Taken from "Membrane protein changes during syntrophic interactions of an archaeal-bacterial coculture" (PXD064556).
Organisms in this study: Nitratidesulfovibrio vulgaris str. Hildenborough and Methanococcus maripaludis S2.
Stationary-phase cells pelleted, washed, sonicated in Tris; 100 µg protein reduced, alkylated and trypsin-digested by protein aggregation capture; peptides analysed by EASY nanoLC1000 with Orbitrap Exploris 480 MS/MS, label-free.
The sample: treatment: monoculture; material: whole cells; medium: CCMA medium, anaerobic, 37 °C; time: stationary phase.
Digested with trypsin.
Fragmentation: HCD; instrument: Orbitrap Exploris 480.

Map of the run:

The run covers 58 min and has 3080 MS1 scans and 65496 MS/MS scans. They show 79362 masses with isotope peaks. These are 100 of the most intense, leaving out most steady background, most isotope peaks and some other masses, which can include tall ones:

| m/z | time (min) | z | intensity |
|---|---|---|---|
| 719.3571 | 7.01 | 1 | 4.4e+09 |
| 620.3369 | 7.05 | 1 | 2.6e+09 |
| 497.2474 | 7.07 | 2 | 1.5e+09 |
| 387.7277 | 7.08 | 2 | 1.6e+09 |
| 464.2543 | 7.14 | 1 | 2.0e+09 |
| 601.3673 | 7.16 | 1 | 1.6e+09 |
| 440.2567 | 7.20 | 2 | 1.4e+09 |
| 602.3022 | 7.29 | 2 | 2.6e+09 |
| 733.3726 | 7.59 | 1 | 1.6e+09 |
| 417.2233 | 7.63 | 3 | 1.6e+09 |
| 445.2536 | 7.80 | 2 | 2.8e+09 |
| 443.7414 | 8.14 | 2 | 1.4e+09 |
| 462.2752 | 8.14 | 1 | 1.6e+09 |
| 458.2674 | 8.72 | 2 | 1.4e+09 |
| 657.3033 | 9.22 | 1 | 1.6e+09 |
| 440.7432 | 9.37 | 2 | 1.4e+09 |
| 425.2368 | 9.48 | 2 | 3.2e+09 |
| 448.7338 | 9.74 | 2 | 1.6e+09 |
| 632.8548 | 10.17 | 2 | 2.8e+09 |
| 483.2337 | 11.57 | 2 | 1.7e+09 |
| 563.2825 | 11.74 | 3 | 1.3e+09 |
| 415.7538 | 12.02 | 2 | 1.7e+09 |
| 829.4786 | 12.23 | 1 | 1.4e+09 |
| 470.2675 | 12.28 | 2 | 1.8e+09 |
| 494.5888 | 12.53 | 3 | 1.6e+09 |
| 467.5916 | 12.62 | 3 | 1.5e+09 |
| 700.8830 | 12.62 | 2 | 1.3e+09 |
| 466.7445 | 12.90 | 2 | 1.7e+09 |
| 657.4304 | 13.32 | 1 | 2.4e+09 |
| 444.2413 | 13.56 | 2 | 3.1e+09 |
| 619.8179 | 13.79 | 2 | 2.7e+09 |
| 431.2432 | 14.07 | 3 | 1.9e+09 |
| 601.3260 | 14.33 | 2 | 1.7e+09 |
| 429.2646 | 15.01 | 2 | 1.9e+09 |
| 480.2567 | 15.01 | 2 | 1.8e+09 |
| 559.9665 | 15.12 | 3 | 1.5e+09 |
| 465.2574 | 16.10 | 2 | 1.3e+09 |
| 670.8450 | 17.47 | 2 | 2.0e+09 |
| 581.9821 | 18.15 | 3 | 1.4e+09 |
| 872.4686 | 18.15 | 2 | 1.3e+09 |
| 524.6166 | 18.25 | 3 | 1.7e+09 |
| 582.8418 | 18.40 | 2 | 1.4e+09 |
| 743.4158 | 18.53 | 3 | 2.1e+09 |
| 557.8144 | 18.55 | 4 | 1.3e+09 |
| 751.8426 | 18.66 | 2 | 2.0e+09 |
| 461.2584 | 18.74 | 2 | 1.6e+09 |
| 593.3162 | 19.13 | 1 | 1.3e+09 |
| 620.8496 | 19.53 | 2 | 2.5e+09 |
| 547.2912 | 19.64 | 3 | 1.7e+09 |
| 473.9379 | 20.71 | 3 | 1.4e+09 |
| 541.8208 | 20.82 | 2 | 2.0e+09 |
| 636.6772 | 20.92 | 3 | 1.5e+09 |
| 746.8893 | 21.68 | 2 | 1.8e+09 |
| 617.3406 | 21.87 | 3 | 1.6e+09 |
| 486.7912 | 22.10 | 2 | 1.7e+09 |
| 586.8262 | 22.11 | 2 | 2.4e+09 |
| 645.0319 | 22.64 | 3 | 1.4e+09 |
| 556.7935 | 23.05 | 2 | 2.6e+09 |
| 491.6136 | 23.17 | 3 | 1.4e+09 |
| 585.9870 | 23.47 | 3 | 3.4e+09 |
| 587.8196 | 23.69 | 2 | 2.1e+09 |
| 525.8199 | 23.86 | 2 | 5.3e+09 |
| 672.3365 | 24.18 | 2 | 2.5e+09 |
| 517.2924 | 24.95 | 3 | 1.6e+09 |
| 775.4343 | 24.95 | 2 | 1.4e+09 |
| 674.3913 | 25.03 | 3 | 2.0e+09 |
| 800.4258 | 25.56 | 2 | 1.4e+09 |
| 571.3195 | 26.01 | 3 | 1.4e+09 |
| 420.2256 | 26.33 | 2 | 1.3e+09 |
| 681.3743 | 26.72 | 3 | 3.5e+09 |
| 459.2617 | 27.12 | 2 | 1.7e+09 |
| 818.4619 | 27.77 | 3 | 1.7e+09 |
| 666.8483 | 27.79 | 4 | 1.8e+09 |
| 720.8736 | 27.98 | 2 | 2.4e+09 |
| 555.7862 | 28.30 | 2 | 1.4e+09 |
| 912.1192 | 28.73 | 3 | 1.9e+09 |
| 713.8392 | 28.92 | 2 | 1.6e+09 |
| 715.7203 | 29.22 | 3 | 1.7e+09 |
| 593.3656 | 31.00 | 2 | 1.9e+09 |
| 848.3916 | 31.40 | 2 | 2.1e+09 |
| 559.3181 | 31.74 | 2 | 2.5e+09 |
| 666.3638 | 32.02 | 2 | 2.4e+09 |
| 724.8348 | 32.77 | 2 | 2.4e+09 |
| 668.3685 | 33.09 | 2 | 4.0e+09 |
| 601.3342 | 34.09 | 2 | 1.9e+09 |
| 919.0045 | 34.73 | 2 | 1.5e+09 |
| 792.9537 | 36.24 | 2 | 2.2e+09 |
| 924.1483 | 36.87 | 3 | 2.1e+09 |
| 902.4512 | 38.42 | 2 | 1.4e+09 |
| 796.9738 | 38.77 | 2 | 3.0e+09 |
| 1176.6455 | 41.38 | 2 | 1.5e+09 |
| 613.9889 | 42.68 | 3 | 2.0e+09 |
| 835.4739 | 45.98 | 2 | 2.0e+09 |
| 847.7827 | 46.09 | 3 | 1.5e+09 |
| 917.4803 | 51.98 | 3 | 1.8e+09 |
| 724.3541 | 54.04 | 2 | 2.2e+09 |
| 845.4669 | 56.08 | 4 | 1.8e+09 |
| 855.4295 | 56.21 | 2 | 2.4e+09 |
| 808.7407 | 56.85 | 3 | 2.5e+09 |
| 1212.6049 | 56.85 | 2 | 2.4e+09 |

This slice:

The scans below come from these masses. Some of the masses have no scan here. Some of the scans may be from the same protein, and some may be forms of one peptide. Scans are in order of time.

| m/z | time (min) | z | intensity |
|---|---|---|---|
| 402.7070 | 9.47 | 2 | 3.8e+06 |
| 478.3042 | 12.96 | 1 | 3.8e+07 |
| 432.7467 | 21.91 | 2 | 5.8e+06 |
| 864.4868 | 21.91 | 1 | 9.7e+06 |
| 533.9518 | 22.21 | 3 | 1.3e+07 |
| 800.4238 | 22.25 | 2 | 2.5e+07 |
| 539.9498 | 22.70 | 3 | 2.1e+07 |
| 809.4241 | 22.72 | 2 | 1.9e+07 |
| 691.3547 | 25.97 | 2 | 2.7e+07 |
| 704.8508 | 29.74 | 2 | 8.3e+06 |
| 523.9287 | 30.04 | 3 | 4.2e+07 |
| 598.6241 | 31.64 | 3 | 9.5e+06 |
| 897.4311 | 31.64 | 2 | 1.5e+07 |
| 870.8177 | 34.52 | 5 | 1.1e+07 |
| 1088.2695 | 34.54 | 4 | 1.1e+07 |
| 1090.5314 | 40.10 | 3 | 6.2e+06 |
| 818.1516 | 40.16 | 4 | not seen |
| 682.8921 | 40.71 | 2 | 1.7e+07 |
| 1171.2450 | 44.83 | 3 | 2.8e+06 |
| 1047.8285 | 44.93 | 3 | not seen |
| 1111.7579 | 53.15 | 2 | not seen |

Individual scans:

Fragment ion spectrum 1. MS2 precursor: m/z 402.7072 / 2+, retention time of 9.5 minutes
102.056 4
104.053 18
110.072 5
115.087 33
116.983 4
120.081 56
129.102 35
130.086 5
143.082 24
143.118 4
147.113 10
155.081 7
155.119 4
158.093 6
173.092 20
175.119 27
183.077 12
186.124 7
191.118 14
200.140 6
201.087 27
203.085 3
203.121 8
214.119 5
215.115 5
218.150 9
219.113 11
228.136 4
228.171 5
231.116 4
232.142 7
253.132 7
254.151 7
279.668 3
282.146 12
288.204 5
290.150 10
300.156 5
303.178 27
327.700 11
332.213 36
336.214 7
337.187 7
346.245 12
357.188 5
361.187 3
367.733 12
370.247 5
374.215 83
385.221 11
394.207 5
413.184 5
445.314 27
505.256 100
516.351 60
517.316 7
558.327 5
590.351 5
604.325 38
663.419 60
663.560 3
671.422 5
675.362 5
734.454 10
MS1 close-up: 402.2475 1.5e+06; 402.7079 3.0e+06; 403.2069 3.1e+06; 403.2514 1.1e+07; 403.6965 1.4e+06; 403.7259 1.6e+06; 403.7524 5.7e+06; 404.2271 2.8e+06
Interpretation: EAVMAAGR 99%
Protein: fructose-bisphosphate aldolase (MMP0293, Q6M0H7)
Labelled peaks:
- 175.119: y1
- 232.142: y2
- 303.178: y3
- 374.215: y4
- 505.256: y5
- 253.132: y5++
- 604.325: y6
- 675.362: y7
- 201.087: b2
- 300.156: b3
- 158.093: y1-NH3
- 215.115: y2-NH3
- 357.188: y4-NH3
- 183.077: b2-H2O
- 282.146: b3-H2O
- 413.184: b4-H2O
- 102.056: a1
- 173.092: a2
- 115.087: int. AA-CO
- 143.082: int. AA
- 203.085: int. MA
- 203.121: int. VM-CO
- 231.116: int. VM
- 104.053: immonium M

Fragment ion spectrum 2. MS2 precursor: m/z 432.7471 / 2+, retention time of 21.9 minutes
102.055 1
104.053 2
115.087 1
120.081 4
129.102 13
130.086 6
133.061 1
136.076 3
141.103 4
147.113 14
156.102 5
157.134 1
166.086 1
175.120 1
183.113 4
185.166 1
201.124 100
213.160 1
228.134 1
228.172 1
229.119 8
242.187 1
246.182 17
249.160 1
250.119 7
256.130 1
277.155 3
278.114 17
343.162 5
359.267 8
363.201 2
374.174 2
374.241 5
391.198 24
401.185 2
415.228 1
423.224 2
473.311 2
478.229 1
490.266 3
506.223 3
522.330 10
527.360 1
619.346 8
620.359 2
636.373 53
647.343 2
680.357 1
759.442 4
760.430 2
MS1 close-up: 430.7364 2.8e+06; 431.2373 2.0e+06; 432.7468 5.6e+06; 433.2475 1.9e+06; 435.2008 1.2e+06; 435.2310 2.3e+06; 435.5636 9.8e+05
Interpretation: DINYIVK 99%
Protein: fructose-bisphosphate aldolase (MMP0293, Q6M0H7)
Labelled peaks:
- 147.113: y1
- 246.182: y2
- 359.267: y3
- 522.330: y4
- 636.373: y5
- 229.119: b2
- 343.162: b3
- 506.223: b4
- 129.102: y1-H2O
- 130.086: y1-NH3
- 228.172: y2-H2O
- 619.346: y5-NH3
- 201.124: a2
- 478.229: a4
- 185.166: int. IV-CO
- 213.160: int. IV
- 228.134: int. IN
- 249.160: int. YI-CO
- 250.119: int. NY-CO
- 277.155: int. YI
- 278.114: int. NY
- 391.198: int. INY
- 490.266: int. NYIV
- 136.076: immonium Y

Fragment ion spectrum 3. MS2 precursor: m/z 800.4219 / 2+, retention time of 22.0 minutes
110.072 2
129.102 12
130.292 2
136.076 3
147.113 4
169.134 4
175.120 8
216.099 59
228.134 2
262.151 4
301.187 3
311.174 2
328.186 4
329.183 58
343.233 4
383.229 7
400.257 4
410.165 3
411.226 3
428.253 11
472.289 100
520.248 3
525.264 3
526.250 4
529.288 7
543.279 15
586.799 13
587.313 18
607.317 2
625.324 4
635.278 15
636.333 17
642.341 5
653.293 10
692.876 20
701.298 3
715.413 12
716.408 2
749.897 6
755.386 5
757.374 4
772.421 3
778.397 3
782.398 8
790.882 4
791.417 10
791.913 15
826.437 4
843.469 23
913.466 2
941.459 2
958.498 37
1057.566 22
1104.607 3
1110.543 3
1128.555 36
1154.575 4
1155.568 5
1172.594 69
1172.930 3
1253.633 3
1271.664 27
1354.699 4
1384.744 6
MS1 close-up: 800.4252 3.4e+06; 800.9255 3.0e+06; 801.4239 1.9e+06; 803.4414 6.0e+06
Interpretation: TNLVDVDQKDPLSR 99%
Protein: fructose-bisphosphate aldolase (MMP0293, Q6M0H7)
Labelled peaks:
- 175.120: y1
- 262.151: y2
- 472.289: y4
- 587.313: y5
- 715.413: y6
- 843.469: y7
- 958.498: y8
- 1057.566: y9
- 529.288: y9++
- 1172.594: y10
- 586.799: y10++
- 1271.664: y11
- 636.333: y11++
- 1384.744: y12
- 692.876: y12++
- 749.897: y13++
- 216.099: b2
- 329.183: b3
- 428.253: b4
- 543.279: b5
- 642.341: b6
- 757.374: b7
- 1128.555: b10
- 826.437: y7-NH3
- 1154.575: y10-H2O
- 1155.568: y10-NH3
- 311.174: b3-H2O
- 411.226: b4-NH3
- 525.264: b5-H2O
- 526.250: b5-NH3
- 625.324: b6-NH3
- 1110.543: b10-H2O
- 301.187: a3
- 400.257: a4
- 791.417: p-H2O++
- 791.913: p-NH3++
- 228.134: int. NL
- 328.186: int. LVD

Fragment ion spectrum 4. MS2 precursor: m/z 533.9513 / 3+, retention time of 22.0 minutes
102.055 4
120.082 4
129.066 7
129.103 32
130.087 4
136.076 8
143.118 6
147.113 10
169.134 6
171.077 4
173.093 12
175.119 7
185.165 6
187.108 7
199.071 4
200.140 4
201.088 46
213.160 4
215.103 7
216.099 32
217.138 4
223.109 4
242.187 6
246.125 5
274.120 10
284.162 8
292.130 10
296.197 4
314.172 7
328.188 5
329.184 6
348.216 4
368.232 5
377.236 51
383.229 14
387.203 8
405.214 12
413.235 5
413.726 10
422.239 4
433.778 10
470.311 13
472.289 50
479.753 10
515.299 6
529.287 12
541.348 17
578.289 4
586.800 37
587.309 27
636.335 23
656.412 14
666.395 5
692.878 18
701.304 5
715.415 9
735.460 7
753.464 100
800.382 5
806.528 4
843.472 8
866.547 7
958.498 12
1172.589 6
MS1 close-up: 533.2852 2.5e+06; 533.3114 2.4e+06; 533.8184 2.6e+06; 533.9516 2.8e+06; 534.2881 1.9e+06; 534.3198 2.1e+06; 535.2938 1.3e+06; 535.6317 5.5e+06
The same neutral mass as scan 3, in a different charge state and at about the same time. Recurring here: scan 3's y6, y7, y8, y9++, y10, y10++, y11++ and y12++.
Interpretation: TNLVDVDQKDPLSR 99%
Protein: fructose-bisphosphate aldolase (MMP0293, Q6M0H7)
Labelled peaks:
- 175.119: y1
- 472.289: y4
- 715.415: y6
- 843.472: y7
- 422.239: y7++
- 958.498: y8
- 479.753: y8++
- 529.287: y9++
- 1172.589: y10
- 586.800: y10++
- 636.335: y11++
- 692.878: y12++
- 216.099: b2
- 329.184: b3
- 413.235: y7-H2O++
- 413.726: y7-NH3++
- 578.289: y10-NH3++
- 199.071: b2-NH3
- 314.172: int. VDV
- 328.188: int. LVD

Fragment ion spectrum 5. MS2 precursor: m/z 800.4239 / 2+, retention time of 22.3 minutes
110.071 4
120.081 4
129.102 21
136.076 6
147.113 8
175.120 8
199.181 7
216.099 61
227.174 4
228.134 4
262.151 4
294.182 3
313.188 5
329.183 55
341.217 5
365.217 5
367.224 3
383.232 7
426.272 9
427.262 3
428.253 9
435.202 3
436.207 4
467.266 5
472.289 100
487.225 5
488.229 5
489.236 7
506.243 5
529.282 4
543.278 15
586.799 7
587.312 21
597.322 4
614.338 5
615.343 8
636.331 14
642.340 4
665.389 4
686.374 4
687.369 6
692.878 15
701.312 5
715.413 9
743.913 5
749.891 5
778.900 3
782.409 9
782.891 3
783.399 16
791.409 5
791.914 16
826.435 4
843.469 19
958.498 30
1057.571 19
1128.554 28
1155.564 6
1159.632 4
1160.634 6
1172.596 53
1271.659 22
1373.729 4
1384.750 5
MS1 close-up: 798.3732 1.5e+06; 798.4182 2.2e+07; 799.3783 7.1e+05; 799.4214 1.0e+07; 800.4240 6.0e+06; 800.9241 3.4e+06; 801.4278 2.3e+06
Same neutral mass as scan 4, at another charge and at about the same time. The peaks in common include scan 4's y6, y7, y8, y9++, y10, y10++, y11++ and y12++.
Interpretation: TNLVDVDQKDPLSR 99%
Protein: fructose-bisphosphate aldolase (MMP0293, Q6M0H7)
Labelled peaks:
- 175.120: y1
- 262.151: y2
- 472.289: y4
- 587.312: y5
- 715.413: y6
- 843.469: y7
- 958.498: y8
- 1057.571: y9
- 529.282: y9++
- 1172.596: y10
- 586.799: y10++
- 1271.659: y11
- 636.331: y11++
- 1384.750: y12
- 692.878: y12++
- 749.891: y13++
- 216.099: b2
- 329.183: b3
- 428.253: b4
- 543.278: b5
- 642.340: b6
- 1128.554: b10
- 826.435: y7-NH3
- 1155.564: y10-NH3
- 791.409: p-H2O++
- 791.914: p-NH3++
- 228.134: int. NL

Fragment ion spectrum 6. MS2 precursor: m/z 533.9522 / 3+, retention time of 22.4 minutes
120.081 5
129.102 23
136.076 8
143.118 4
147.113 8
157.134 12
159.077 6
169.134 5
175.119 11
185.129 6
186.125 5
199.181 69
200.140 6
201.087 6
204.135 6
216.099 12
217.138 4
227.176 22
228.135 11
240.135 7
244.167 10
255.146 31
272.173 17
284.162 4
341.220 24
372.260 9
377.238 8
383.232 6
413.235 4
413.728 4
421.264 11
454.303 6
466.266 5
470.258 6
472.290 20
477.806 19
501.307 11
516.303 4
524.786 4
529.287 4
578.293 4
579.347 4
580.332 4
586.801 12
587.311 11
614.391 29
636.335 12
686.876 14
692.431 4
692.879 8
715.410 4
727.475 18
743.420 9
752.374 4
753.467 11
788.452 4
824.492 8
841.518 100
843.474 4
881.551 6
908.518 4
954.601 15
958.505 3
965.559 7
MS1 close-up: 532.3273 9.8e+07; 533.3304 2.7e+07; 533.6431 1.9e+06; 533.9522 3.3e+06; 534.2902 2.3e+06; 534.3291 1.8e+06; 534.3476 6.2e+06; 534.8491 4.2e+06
Same neutral mass as scan 5, in a different charge state and at about the same time. Recurring here: scan 5's y5, y6, y7, y8, y9++, y10++, y11++ and y12++.
Interpretation: TNLVDVDQKDPLSR 99%
Protein: fructose-bisphosphate aldolase (MMP0293, Q6M0H7)
Labelled peaks:
- 175.119: y1
- 472.290: y4
- 587.311: y5
- 715.410: y6
- 843.474: y7
- 958.505: y8
- 529.287: y9++
- 586.801: y10++
- 636.335: y11++
- 692.879: y12++
- 216.099: b2
- 228.135: y4-NH3++
- 413.235: y7-H2O++
- 413.728: y7-NH3++
- 578.293: y10-NH3++
Another precursor seems to contribute: IINLLEKPK, charge 2, m/z 534.35; its peaks: y1 147.113, b2 227.176, y2 244.167, b3 341.220, y3 372.260, b4 454.303, y4 501.307, y5 614.391, y6 727.475, y7 841.518, y8 954.601

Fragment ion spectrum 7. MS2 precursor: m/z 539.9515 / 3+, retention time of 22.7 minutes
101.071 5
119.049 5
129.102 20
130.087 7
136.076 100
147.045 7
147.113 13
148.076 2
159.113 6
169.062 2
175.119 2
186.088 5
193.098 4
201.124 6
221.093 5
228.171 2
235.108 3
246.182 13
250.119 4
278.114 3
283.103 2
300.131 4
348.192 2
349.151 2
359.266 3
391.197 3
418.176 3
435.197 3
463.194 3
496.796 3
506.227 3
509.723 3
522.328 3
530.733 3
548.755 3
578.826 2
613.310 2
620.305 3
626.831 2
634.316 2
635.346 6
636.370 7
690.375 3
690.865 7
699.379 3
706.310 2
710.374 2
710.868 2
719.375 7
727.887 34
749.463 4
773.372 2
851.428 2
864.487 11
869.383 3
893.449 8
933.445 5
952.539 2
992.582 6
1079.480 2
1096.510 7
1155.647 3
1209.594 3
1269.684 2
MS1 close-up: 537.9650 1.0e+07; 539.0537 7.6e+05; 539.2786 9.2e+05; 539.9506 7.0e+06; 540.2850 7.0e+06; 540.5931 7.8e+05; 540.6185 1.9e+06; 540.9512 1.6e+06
Compared with scan 2, this peptide measures about 753.35 Da heavier. Shared peaks include scan 2's y1, y2, y3, y4 and y5. Shifted by that mass: scan 2's b3 to 1096.510 (b9 here).
Interpretation: YGQNYKDINYIVK 99%
Protein: fructose-bisphosphate aldolase (MMP0293, Q6M0H7)
Labelled peaks:
- 147.113: y1
- 246.182: y2
- 359.266: y3
- 522.328: y4
- 636.370: y5
- 749.463: y6
- 864.487: y7
- 992.582: y8
- 496.796: y8++
- 1155.647: y9
- 1269.684: y10
- 635.346: y10++
- 699.379: y11++
- 727.887: y12++
- 221.093: b2
- 349.151: b3
- 463.194: b4
- 869.383: b7
- 435.197: b7++
- 1096.510: b9
- 548.755: b9++
- 129.102: y1-H2O
- 130.087: y1-NH3
- 228.171: y2-H2O
- 626.831: y10-NH3++
- 690.375: y11-H2O++
- 690.865: y11-NH3++
- 719.375: y12-NH3++
- 1079.480: b9-NH3
- 193.098: a2
- 186.088: int. GQ
- 250.119: int. NY-CO
- 278.114: int. NY
- 300.131: int. GQN
- 391.197: int. INY
- 506.227: int. DINY
- 101.071: immonium Q
- 136.076: immonium Y

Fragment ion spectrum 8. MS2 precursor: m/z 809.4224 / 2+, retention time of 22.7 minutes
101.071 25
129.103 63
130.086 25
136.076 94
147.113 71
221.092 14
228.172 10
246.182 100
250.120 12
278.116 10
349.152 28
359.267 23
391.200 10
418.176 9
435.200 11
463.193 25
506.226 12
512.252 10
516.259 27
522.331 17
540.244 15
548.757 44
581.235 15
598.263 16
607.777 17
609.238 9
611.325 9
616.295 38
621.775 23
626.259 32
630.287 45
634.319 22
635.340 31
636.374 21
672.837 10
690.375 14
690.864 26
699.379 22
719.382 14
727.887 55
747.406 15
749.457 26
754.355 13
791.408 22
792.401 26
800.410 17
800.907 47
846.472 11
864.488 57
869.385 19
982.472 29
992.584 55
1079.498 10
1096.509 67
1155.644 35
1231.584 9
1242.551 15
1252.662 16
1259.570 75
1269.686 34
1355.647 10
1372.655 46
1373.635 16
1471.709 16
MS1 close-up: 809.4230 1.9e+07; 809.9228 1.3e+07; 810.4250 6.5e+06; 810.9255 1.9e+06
Same neutral mass as scan 7, in a different charge state and at about the same time. Recurring here: that scan's y6, y7, y8, y9, y10, y10++, y11++ and y12++.
Interpretation: YGQNYKDINYIVK 99%
Protein: fructose-bisphosphate aldolase (MMP0293, Q6M0H7)
Labelled peaks:
- 147.113: y1
- 246.182: y2
- 359.267: y3
- 522.331: y4
- 636.374: y5
- 749.457: y6
- 864.488: y7
- 992.584: y8
- 1155.644: y9
- 1269.686: y10
- 635.340: y10++
- 699.379: y11++
- 727.887: y12++
- 221.092: b2
- 349.152: b3
- 463.193: b4
- 626.259: b5
- 754.355: b6
- 869.385: b7
- 435.200: b7++
- 982.472: b8
- 1096.509: b9
- 548.757: b9++
- 1259.570: b10
- 630.287: b10++
- 1372.655: b11
- 1471.709: b12
- 129.103: y1-H2O
- 130.086: y1-NH3
- 228.172: y2-H2O
- 846.472: y7-H2O
- 1252.662: y10-NH3
- 690.375: y11-H2O++
- 690.864: y11-NH3++
- 719.382: y12-NH3++
- 609.238: b5-NH3
- 540.244: b9-NH3++
- 1242.551: b10-NH3
- 621.775: b10-NH3++
- 1355.647: b11-NH3
- 598.263: a5
- 1231.584: a10
- 800.410: p-H2O++
- 800.907: p-NH3++
- 250.120: int. NY-CO
- 278.116: int. NY
- 391.200: int. INY
- 506.226: int. DINY
- 101.071: immonium Q
- 136.076: immonium Y

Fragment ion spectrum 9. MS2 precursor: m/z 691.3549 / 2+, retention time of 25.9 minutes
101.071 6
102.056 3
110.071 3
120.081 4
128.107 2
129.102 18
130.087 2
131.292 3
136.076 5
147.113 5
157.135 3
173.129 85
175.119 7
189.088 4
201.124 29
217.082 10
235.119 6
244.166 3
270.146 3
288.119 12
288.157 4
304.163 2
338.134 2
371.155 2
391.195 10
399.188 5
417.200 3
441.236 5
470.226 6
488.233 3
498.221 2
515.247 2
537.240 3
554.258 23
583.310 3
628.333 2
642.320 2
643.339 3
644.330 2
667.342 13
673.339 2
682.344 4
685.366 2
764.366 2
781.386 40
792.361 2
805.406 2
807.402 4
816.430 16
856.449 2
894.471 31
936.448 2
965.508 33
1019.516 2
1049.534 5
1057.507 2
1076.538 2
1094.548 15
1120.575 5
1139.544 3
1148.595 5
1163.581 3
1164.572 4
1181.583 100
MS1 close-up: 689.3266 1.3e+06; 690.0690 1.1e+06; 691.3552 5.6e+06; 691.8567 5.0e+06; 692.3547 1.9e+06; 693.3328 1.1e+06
Interpretation: TVSEALNIYSER 99%
Protein: fructose-bisphosphate aldolase (MMP0293, Q6M0H7)
Labelled peaks:
- 175.119: y1
- 304.163: y2
- 391.195: y3
- 554.258: y4
- 667.342: y5
- 781.386: y6
- 894.471: y7
- 965.508: y8
- 1094.548: y9
- 1181.583: y10
- 201.124: b2
- 288.157: b3
- 417.200: b4
- 488.233: b5
- 764.366: y6-NH3
- 1076.538: y9-H2O
- 1163.581: y10-H2O
- 270.146: b3-H2O
- 399.188: b4-H2O
- 470.226: b5-H2O
- 583.310: b6-H2O
- 173.129: a2
- 682.344: p-H2O++
- 189.088: int. SE-CO
- 217.082: int. SE
- 288.119: int. SEA
- 102.056: immonium E
- 136.076: immonium Y

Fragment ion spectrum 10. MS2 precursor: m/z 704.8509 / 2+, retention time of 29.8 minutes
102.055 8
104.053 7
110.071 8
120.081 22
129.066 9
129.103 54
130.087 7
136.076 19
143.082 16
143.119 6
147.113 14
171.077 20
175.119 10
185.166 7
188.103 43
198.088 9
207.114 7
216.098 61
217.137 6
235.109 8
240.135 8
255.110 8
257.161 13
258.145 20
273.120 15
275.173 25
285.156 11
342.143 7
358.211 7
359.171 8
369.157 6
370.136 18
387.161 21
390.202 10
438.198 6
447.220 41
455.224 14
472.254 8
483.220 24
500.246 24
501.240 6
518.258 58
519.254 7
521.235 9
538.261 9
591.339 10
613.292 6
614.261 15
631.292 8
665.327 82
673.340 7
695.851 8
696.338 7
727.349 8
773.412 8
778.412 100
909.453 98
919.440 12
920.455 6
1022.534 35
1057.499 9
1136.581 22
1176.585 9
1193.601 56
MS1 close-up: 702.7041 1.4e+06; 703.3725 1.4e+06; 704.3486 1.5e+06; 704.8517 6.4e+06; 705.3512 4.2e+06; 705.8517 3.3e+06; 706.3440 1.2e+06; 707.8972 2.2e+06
Interpretation: NTGNLMLFAGDQK 99%
Protein: fructose-bisphosphate aldolase (MMP0293, Q6M0H7)
Labelled peaks:
- 147.113: y1
- 275.173: y2
- 390.202: y3
- 447.220: y4
- 518.258: y5
- 665.327: y6
- 778.412: y7
- 909.453: y8
- 1022.534: y9
- 1136.581: y10
- 1193.601: y11
- 216.098: b2
- 273.120: b3
- 387.161: b4
- 500.246: b5
- 631.292: b6
- 129.103: y1-H2O
- 130.087: y1-NH3
- 257.161: y2-H2O
- 258.145: y2-NH3
- 1176.585: y11-NH3
- 198.088: b2-H2O
- 255.110: b3-H2O
- 369.157: b4-H2O
- 370.136: b4-NH3
- 483.220: b5-NH3
- 614.261: b6-NH3
- 727.349: b7-NH3
- 188.103: a2
- 359.171: a4
- 472.254: a5
- 695.851: p-H2O++
- 696.338: p-NH3++
- 129.066: int. AG
- 285.156: int. GNL
- 104.053: immonium M
- 120.081: immonium F

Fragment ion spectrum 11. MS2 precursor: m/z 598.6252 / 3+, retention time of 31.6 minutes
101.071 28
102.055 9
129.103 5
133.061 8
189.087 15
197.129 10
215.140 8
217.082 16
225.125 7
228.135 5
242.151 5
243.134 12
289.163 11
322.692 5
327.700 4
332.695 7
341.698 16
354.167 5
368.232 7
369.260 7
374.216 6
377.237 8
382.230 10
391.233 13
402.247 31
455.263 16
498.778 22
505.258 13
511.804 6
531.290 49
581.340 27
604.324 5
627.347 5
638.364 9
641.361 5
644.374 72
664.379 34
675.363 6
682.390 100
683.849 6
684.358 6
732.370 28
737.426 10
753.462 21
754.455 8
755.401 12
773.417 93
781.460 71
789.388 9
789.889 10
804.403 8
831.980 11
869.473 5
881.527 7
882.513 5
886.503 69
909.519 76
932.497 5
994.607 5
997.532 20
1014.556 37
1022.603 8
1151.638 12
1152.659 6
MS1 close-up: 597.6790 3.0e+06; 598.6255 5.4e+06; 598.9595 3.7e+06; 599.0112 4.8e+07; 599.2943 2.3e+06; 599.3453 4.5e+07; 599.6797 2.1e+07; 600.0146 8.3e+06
Against scan 1, the neutral mass is about 989.45 Da heavier. Shared peaks include that scan's y4, y5, y6 and y7.
Interpretation: SENPAESFKEAVMAAGR 90%
Protein: fructose-bisphosphate aldolase (MMP0293, Q6M0H7)
Labelled peaks:
- 374.216: y4
- 505.258: y5
- 604.324: y6
- 675.363: y7
- 804.403: y8
- 932.497: y9
- 683.849: y13++
- 732.370: y14++
- 789.388: y15++
- 217.082: b2
- 189.087: a2
- 102.055: immonium E
- 789.889: y15++ isotope
Another precursor seems to contribute: VRIPDTVQIEIELRN, charge 3, m/z 599.01; its peaks: y1 133.061, y2 289.163, b3 369.260, y3 402.247, y4 531.290, b5 581.340, y5 644.374, b6 682.390, y6 773.417, b7 781.460, y7 886.503, b8 909.519, y8 1014.556, b9 1022.603, b10 1151.638

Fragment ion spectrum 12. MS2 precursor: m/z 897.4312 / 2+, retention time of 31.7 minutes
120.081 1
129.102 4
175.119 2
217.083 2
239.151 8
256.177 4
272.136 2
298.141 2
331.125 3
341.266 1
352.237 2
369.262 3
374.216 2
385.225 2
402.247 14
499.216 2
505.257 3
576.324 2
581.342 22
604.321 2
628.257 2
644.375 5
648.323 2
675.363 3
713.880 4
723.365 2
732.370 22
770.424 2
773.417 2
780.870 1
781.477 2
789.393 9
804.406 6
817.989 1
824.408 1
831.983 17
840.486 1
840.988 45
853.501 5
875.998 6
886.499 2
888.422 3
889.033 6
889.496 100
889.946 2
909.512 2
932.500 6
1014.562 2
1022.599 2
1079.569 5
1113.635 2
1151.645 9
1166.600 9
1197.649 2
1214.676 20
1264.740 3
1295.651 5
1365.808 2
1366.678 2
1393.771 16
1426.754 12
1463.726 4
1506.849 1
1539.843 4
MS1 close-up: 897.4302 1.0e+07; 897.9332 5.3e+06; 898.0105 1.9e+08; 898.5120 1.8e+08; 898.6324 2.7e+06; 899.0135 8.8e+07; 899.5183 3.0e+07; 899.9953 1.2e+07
Same neutral mass as scan 11, at another charge and at about the same time. Recurring here: scan 11's y4, y5, y6, y7, y8, y9, y14++ and y15++.
Interpretation: SENPAESFKEAVMAAGR 99%
Protein: fructose-bisphosphate aldolase (MMP0293, Q6M0H7)
Labelled peaks:
- 175.119: y1
- 374.216: y4
- 505.257: y5
- 604.321: y6
- 675.363: y7
- 804.406: y8
- 932.500: y9
- 1079.569: y10
- 1166.600: y11
- 1295.651: y12
- 648.323: y12++
- 1366.678: y13
- 1463.726: y14
- 732.370: y14++
- 789.393: y15++
- 217.083: b2
- 331.125: b3
- 499.216: b5
- 628.257: b6
- 723.365: y14-H2O++
- 888.422: p-H2O++
- 298.141: int. PAE
- 120.081: immonium F
Another precursor seems to contribute: VRIPDTVQIEIELRN, charge 2, m/z 898.01; its peaks: b2 256.177, b3 369.262, y3 402.247, b5 581.342, y5 644.375, y6 773.417, y7 886.499, b8 909.512, y8 1014.562, b9 1022.599, y9 1113.635, b10 1151.645, y10 1214.676, b12 1393.771, y12 1426.754, b13 1506.849, y13 1539.843

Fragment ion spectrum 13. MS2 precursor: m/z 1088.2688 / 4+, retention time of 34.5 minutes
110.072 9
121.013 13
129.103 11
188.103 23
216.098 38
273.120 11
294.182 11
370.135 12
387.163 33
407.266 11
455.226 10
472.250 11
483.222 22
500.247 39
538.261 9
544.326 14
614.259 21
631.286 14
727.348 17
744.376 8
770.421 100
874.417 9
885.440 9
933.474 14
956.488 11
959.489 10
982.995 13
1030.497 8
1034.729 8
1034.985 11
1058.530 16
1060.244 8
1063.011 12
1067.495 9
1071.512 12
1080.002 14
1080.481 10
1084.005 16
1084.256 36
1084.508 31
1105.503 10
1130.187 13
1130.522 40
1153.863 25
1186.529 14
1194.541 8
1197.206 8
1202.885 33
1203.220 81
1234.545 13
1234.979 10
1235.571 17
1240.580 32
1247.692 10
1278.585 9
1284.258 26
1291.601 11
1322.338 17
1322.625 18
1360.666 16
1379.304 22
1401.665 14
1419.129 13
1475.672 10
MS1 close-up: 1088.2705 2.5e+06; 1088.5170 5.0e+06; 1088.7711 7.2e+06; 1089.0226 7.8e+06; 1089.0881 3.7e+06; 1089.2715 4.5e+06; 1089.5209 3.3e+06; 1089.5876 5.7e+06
Against scan 10, this peptide measures about 2941.36 Da heavier. The peaks in common include that scan's b2, b3, b4, b5 and b6.
Interpretation: NTGNLMLFAGDQKIEHLNNDFYGENISKDDADPEHLFK 99%
Protein: fructose-bisphosphate aldolase (MMP0293, Q6M0H7)
Labelled peaks:
- 294.182: y2
- 407.266: y3
- 544.326: y4
- 770.421: y6
- 885.440: y7
- 956.488: y8
- 1071.512: y9
- 1186.529: y10
- 1401.665: y12
- 1063.011: y18++
- 1234.545: y21++
- 1130.187: y29+++
- 1153.863: y30+++
- 1202.885: y31+++
- 1240.580: y32+++
- 1284.258: y33+++
- 216.098: b2
- 273.120: b3
- 387.163: b4
- 500.247: b5
- 631.286: b6
- 744.376: b7
- 129.103: y1-H2O
- 370.135: b4-NH3
- 483.222: b5-NH3
- 614.259: b6-NH3
- 727.348: b7-NH3
- 874.417: b8-NH3
- 933.474: b17-NH3++
- 188.103: a2
- 472.250: a5
- 1084.005: p-NH3++++
- 110.072: immonium H
- 1084.256: p-NH3++++ isotope
- 1084.508: p-NH3++++ 2nd isotope
- 1130.522: y29+++ isotope
- 1203.220: y31+++ isotope

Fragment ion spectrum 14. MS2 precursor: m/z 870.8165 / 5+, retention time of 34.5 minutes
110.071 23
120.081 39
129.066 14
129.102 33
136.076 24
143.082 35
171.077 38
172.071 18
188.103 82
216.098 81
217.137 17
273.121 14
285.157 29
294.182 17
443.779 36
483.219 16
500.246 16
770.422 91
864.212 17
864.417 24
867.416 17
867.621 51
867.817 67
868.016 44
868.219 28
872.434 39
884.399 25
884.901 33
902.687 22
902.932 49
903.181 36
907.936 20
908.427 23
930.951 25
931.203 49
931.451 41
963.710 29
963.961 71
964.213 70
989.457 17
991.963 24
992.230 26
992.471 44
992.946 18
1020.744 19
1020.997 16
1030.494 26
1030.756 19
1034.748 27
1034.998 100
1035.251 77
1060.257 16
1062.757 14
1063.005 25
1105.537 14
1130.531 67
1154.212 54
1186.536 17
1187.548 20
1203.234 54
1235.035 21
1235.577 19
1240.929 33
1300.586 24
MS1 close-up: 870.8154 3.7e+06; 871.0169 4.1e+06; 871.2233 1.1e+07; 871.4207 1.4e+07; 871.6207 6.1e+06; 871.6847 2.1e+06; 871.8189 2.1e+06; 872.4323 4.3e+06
The same neutral mass as scan 13, at another charge and at about the same time. Shared peaks include scan 13's b2, b3, b5, y2, y6, y10 and y18++.
Interpretation: NTGNLMLFAGDQKIEHLNNDFYGENISKDDADPEHLFK 60%; none of these 40%
Protein: fructose-bisphosphate aldolase (MMP0293, Q6M0H7), if the peptide is right
Labelled peaks:
- 294.182: y2
- 770.422: y6
- 1186.536: y10
- 907.936: y16++
- 989.457: y17++
- 1063.005: y18++
- 216.098: b2
- 273.121: b3
- 500.246: b5
- 129.102: y1-H2O
- 483.219: b5-NH3
- 188.103: a2
- 867.416: p-NH3^5
- 285.157: int. GNL
- 110.071: immonium H
- 120.081: immonium F
- 136.076: immonium Y
- 867.621: p-NH3^5 isotope
- 867.817: p-NH3^5 2nd isotope
- 868.016: p-NH3^5 3rd isotope
- 1187.548: y10 isotope

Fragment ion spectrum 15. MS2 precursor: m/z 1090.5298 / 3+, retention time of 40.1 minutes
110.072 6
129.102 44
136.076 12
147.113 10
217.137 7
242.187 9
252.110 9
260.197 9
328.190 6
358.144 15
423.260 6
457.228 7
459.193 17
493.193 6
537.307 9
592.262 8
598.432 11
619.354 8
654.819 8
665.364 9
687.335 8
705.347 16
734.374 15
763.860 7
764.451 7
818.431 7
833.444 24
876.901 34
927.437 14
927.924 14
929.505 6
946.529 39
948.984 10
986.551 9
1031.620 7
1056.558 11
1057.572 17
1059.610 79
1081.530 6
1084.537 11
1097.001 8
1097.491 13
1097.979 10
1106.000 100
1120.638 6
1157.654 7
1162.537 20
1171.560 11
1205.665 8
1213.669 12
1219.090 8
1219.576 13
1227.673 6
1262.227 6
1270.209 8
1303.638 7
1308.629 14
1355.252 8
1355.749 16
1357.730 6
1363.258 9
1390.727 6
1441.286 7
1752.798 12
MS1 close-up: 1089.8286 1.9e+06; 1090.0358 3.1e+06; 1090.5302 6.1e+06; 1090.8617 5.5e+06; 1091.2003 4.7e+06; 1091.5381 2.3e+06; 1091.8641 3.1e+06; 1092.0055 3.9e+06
Interpretation: KITFEDVLIPMETPESMHDEYVQNYLK 99%
Protein: fructose-bisphosphate aldolase (MMP0293, Q6M0H7)
Labelled peaks:
- 147.113: y1
- 260.197: y2
- 423.260: y3
- 537.307: y4
- 665.364: y5
- 1171.560: y9
- 1308.629: y10
- 654.819: y10++
- 763.860: y12++
- 1752.798: y14
- 876.901: y14++
- 927.437: y15++
- 1106.000: y18++
- 1162.537: y19++
- 1219.090: y20++
- 242.187: b2
- 619.354: b5
- 734.374: b6
- 833.444: b7
- 946.529: b8
- 1059.610: b9
- 129.102: y1-H2O
- 1097.001: y18-H2O++
- 1097.491: y18-NH3++
- 929.505: b8-NH3
- 1031.620: a9
- 1084.537: p-H2O+++
- 328.190: int. DVL
- 358.144: int. PME
- 457.228: int. EDVL
- 459.193: int. PMET
- 493.193: int. TFED
- 110.072: immonium H
- 136.076: immonium Y

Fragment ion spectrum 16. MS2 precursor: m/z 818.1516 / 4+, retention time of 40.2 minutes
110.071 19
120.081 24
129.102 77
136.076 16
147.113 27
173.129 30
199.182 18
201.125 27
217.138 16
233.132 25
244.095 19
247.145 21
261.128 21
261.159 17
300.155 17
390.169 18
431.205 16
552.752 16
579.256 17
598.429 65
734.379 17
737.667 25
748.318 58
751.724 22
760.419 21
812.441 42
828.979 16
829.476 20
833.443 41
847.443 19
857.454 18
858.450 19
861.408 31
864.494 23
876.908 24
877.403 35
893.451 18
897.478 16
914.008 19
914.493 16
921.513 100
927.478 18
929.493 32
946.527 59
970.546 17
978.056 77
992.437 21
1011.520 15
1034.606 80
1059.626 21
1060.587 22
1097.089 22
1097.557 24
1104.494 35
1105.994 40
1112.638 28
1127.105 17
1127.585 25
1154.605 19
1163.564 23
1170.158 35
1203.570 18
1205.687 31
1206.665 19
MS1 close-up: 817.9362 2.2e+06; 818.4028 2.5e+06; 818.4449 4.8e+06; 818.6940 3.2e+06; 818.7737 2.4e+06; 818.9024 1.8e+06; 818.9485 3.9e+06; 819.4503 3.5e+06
Same neutral mass as scan 15, at another charge and at about the same time. Recurring here: scan 15's b6, b7, b8, b9, y1, y14++ and y18++.
Interpretation: KITFEDVLIPMETPESMHDEYVQNYLK 90%
Protein: fructose-bisphosphate aldolase (MMP0293, Q6M0H7)
Labelled peaks:
- 147.113: y1
- 927.478: y7
- 876.908: y14++
- 1105.994: y18++
- 737.667: y18+++
- 734.379: b6
- 833.443: b7
- 946.527: b8
- 1059.626: b9
- 129.102: y1-H2O
- 929.493: b8-NH3
- 110.071: immonium H
- 120.081: immonium F
- 136.076: immonium Y
- 877.403: y14++ isotope
Another precursor seems to contribute: M(ox)LETAGEIADGVLINASNPKDFEAAVPLIKK, charge 4, m/z 818.44; its peaks: b2 261.128, b3 390.169, y5 598.429, b7 748.318, b8 861.408, b11 1104.494

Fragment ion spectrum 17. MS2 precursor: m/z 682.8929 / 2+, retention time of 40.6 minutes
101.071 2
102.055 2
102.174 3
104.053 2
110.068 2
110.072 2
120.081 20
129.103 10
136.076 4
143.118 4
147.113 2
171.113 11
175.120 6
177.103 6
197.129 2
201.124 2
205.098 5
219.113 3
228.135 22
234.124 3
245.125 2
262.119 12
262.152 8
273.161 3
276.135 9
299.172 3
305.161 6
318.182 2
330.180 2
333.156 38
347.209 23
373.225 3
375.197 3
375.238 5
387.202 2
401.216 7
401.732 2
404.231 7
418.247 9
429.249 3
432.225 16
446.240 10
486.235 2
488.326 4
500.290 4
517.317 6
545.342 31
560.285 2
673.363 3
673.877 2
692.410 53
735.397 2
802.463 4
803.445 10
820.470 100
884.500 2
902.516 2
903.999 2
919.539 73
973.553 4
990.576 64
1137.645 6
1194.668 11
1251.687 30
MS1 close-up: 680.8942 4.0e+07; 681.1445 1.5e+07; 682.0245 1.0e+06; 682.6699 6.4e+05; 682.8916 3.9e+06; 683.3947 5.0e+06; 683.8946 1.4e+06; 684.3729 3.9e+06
Interpretation: IGGFAVQFGLLSR 75%; IGGFAVQFGLISR 25%
Protein: fructose-bisphosphate aldolase (MMP0293, Q6M0H7)
Labelled peaks, taking the likeliest candidate:
- 175.120: y1
- 262.152: y2
- 375.238: y3
- 488.326: y4
- 545.342: y5
- 692.410: y6
- 820.470: y7
- 919.539: y8
- 990.576: y9
- 1137.645: y10
- 1194.668: y11
- 1251.687: y12
- 171.113: b2
- 228.135: b3
- 446.240: b5
- 673.363: b7
- 245.125: y2-NH3
- 802.463: y7-H2O
- 803.445: y7-NH3
- 401.732: y7-H2O++
- 902.516: y8-NH3
- 973.553: y9-NH3
- 143.118: a2
- 418.247: a5
- 177.103: int. GF-CO
- 201.124: int. LS
- 205.098: int. GF
- 219.113: int. FA
- 262.119: int. GGF
- 276.135: int. QF
- 299.172: int. AVQ
- 318.182: int. FAV
- 333.156: int. QFG
- 432.225: int. VQFG
- 101.071: immonium Q
- 120.081: immonium F

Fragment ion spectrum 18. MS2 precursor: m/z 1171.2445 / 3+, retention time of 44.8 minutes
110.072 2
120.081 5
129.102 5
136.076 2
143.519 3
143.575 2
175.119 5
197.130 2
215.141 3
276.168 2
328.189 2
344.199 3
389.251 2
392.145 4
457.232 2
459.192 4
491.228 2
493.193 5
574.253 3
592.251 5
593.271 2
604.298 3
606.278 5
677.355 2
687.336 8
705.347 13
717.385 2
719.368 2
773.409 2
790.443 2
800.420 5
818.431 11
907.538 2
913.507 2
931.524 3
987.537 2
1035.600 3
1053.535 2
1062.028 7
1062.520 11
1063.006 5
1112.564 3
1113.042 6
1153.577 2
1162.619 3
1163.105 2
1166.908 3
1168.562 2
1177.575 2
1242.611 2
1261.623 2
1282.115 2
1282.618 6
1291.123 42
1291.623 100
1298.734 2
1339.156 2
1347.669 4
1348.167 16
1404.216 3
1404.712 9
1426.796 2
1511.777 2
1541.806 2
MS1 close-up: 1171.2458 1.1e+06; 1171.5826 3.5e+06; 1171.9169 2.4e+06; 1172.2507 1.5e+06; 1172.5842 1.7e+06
Interpretation: ITFEDVLIPMETPESMHDEYVQNYLKLTR 90%
Protein: fructose-bisphosphate aldolase (MMP0293, Q6M0H7)
Labelled peaks:
- 175.119: y1
- 276.168: y2
- 389.251: y3
- 907.538: y7
- 1035.600: y8
- 1426.796: y11
- 1541.806: y12
- 1062.028: y17++
- 1112.564: y18++
- 1242.611: y20++
- 1291.123: y21++
- 1347.669: y22++
- 1404.216: y23++
- 215.141: b2
- 606.278: b5
- 705.347: b6
- 818.431: b7
- 931.524: b8
- 1168.562: y19-NH3++
- 1282.115: y21-H2O++
- 1282.618: y21-NH3++
- 1339.156: y22-NH3++
- 197.130: b2-H2O
- 344.199: b3-H2O
- 687.336: b6-H2O
- 800.420: b7-H2O
- 913.507: b8-H2O
- 677.355: a6
- 790.443: a7
- 328.189: int. DVL
- 392.145: int. FED
- 457.232: int. EDVL
- 459.192: int. PMET
- 493.193: int. TFED
- 110.072: immonium H
- 120.081: immonium F
- 136.076: immonium Y
- 1291.623: y21++ isotope
- 1404.712: y23++ isotope

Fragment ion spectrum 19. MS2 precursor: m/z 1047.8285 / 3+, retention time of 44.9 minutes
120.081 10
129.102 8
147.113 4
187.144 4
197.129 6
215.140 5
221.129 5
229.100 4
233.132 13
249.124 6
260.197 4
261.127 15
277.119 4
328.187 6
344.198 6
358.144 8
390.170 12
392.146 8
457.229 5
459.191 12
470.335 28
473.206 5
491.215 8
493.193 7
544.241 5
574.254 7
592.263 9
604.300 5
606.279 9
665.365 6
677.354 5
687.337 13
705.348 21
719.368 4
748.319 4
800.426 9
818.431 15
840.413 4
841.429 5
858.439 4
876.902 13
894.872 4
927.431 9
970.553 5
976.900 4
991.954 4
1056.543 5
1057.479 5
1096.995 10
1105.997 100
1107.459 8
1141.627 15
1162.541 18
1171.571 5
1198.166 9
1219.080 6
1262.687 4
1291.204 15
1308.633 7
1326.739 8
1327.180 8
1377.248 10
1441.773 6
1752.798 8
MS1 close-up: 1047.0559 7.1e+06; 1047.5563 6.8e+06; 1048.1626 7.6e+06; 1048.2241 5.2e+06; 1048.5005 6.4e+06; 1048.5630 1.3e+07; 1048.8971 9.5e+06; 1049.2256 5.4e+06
Compared with scan 15, this peptide measures about 128.10 Da lighter. Shared peaks include that scan's y9, y10, y14, y14++, y15++, y18++, y19++ and y20++. Moved by the same mass: scan 15's b6 to 606.279 (b5 here), b7 to 705.348 (b6 here), b8 to 818.431 (b7 here).
Interpretation: ITFEDVLIPMETPESMHDEYVQNYLK 90%
Protein: fructose-bisphosphate aldolase (MMP0293, Q6M0H7)
Labelled peaks:
- 147.113: y1
- 260.197: y2
- 665.365: y5
- 1056.543: y8
- 1171.571: y9
- 1308.633: y10
- 1752.798: y14
- 876.902: y14++
- 927.431: y15++
- 991.954: y16++
- 1057.479: y17++
- 1105.997: y18++
- 1162.541: y19++
- 1219.080: y20++
- 215.140: b2
- 606.279: b5
- 705.348: b6
- 818.431: b7
- 129.102: y1-H2O
- 1096.995: y18-H2O++
- 197.129: b2-H2O
- 344.198: b3-H2O
- 687.337: b6-H2O
- 800.426: b7-H2O
- 187.144: a2
- 677.354: a6
- 221.129: int. TF-CO
- 229.100: int. PM
- 249.124: int. TF
- 277.119: int. FE
- 328.187: int. DVL
- 358.144: int. PME
- 392.146: int. FED
- 457.229: int. EDVL
- 459.191: int. PMET
- 491.215: int. FEDV
- 493.193: int. TFED
- 120.081: immonium F

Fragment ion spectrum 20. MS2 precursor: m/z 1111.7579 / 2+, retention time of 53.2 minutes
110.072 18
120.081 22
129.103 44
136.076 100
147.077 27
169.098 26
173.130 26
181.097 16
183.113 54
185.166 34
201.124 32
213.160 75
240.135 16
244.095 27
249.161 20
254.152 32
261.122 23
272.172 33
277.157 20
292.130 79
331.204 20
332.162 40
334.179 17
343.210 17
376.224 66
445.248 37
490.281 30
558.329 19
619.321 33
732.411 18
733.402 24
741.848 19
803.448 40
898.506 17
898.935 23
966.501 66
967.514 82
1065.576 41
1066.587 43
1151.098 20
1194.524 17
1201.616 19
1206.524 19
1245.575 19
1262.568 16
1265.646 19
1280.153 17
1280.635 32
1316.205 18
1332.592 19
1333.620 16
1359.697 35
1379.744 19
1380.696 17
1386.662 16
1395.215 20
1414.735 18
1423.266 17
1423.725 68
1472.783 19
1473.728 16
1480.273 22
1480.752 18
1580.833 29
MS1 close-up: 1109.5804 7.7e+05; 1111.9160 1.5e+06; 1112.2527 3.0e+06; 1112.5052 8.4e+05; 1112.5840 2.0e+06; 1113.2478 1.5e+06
Interpretation: no peptide assigned
Part of the spectrum fits: VLYLGASAGTTPSHVADIAENSLVYALEFAPR, charge 3, m/z 1111.59; its peaks: b2 213.160, y2 272.172, y3 343.210, b3 376.224, y4 490.281, y5 619.321, y8 966.501, y9 1065.576

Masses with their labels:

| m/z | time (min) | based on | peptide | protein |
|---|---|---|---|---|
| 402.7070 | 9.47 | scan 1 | EAVMAAGR | fructose-bisphosphate aldolase (Q6M0H7) |
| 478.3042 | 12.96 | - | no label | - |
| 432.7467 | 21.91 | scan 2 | DINYIVK | fructose-bisphosphate aldolase (Q6M0H7) |
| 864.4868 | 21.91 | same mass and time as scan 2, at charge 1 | DINYIVK | fructose-bisphosphate aldolase (Q6M0H7) |
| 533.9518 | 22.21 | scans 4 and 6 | TNLVDVDQKDPLSR | fructose-bisphosphate aldolase (Q6M0H7) |
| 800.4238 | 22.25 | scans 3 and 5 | TNLVDVDQKDPLSR | fructose-bisphosphate aldolase (Q6M0H7) |
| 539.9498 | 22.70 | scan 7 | YGQNYKDINYIVK | fructose-bisphosphate aldolase (Q6M0H7) |
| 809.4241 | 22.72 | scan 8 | YGQNYKDINYIVK | fructose-bisphosphate aldolase (Q6M0H7) |
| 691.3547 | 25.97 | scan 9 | TVSEALNIYSER | fructose-bisphosphate aldolase (Q6M0H7) |
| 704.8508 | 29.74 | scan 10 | NTGNLMLFAGDQK | fructose-bisphosphate aldolase (Q6M0H7) |
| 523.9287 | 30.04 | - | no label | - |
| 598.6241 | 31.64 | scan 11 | SENPAESFKEAVMAAGR | fructose-bisphosphate aldolase (Q6M0H7) |
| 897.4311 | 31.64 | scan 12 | SENPAESFKEAVMAAGR | fructose-bisphosphate aldolase (Q6M0H7) |
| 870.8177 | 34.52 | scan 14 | NTGNLMLFAGDQKIEHLNNDFYGENISKDDADPEHLFK (uncertain) | fructose-bisphosphate aldolase (Q6M0H7), if the peptide is right |
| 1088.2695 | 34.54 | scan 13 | NTGNLMLFAGDQKIEHLNNDFYGENISKDDADPEHLFK | fructose-bisphosphate aldolase (Q6M0H7) |
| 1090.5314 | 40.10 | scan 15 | KITFEDVLIPMETPESMHDEYVQNYLK | fructose-bisphosphate aldolase (Q6M0H7) |
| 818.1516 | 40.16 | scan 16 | KITFEDVLIPMETPESMHDEYVQNYLK | fructose-bisphosphate aldolase (Q6M0H7) |
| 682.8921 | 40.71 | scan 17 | IGGFAVQFGLLSR (I or L uncertain) | fructose-bisphosphate aldolase (Q6M0H7) |
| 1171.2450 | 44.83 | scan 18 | ITFEDVLIPMETPESMHDEYVQNYLKLTR | fructose-bisphosphate aldolase (Q6M0H7) |
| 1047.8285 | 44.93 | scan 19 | ITFEDVLIPMETPESMHDEYVQNYLK | fructose-bisphosphate aldolase (Q6M0H7) |
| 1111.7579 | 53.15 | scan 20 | no label | - |

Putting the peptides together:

- Scans 1, 2, 3, 4, 5, 6, 7, 8, 9, 10, 11, 12, 13, 15, 16, 17, 18 and 19: 12 peptides of fructose-bisphosphate aldolase (MMP0293, Q6M0H7). These scans cover residues 4-71, 78-103, 108-121, 217-233 and 295-306 of its 308 residues. Scan 14 may belong here too.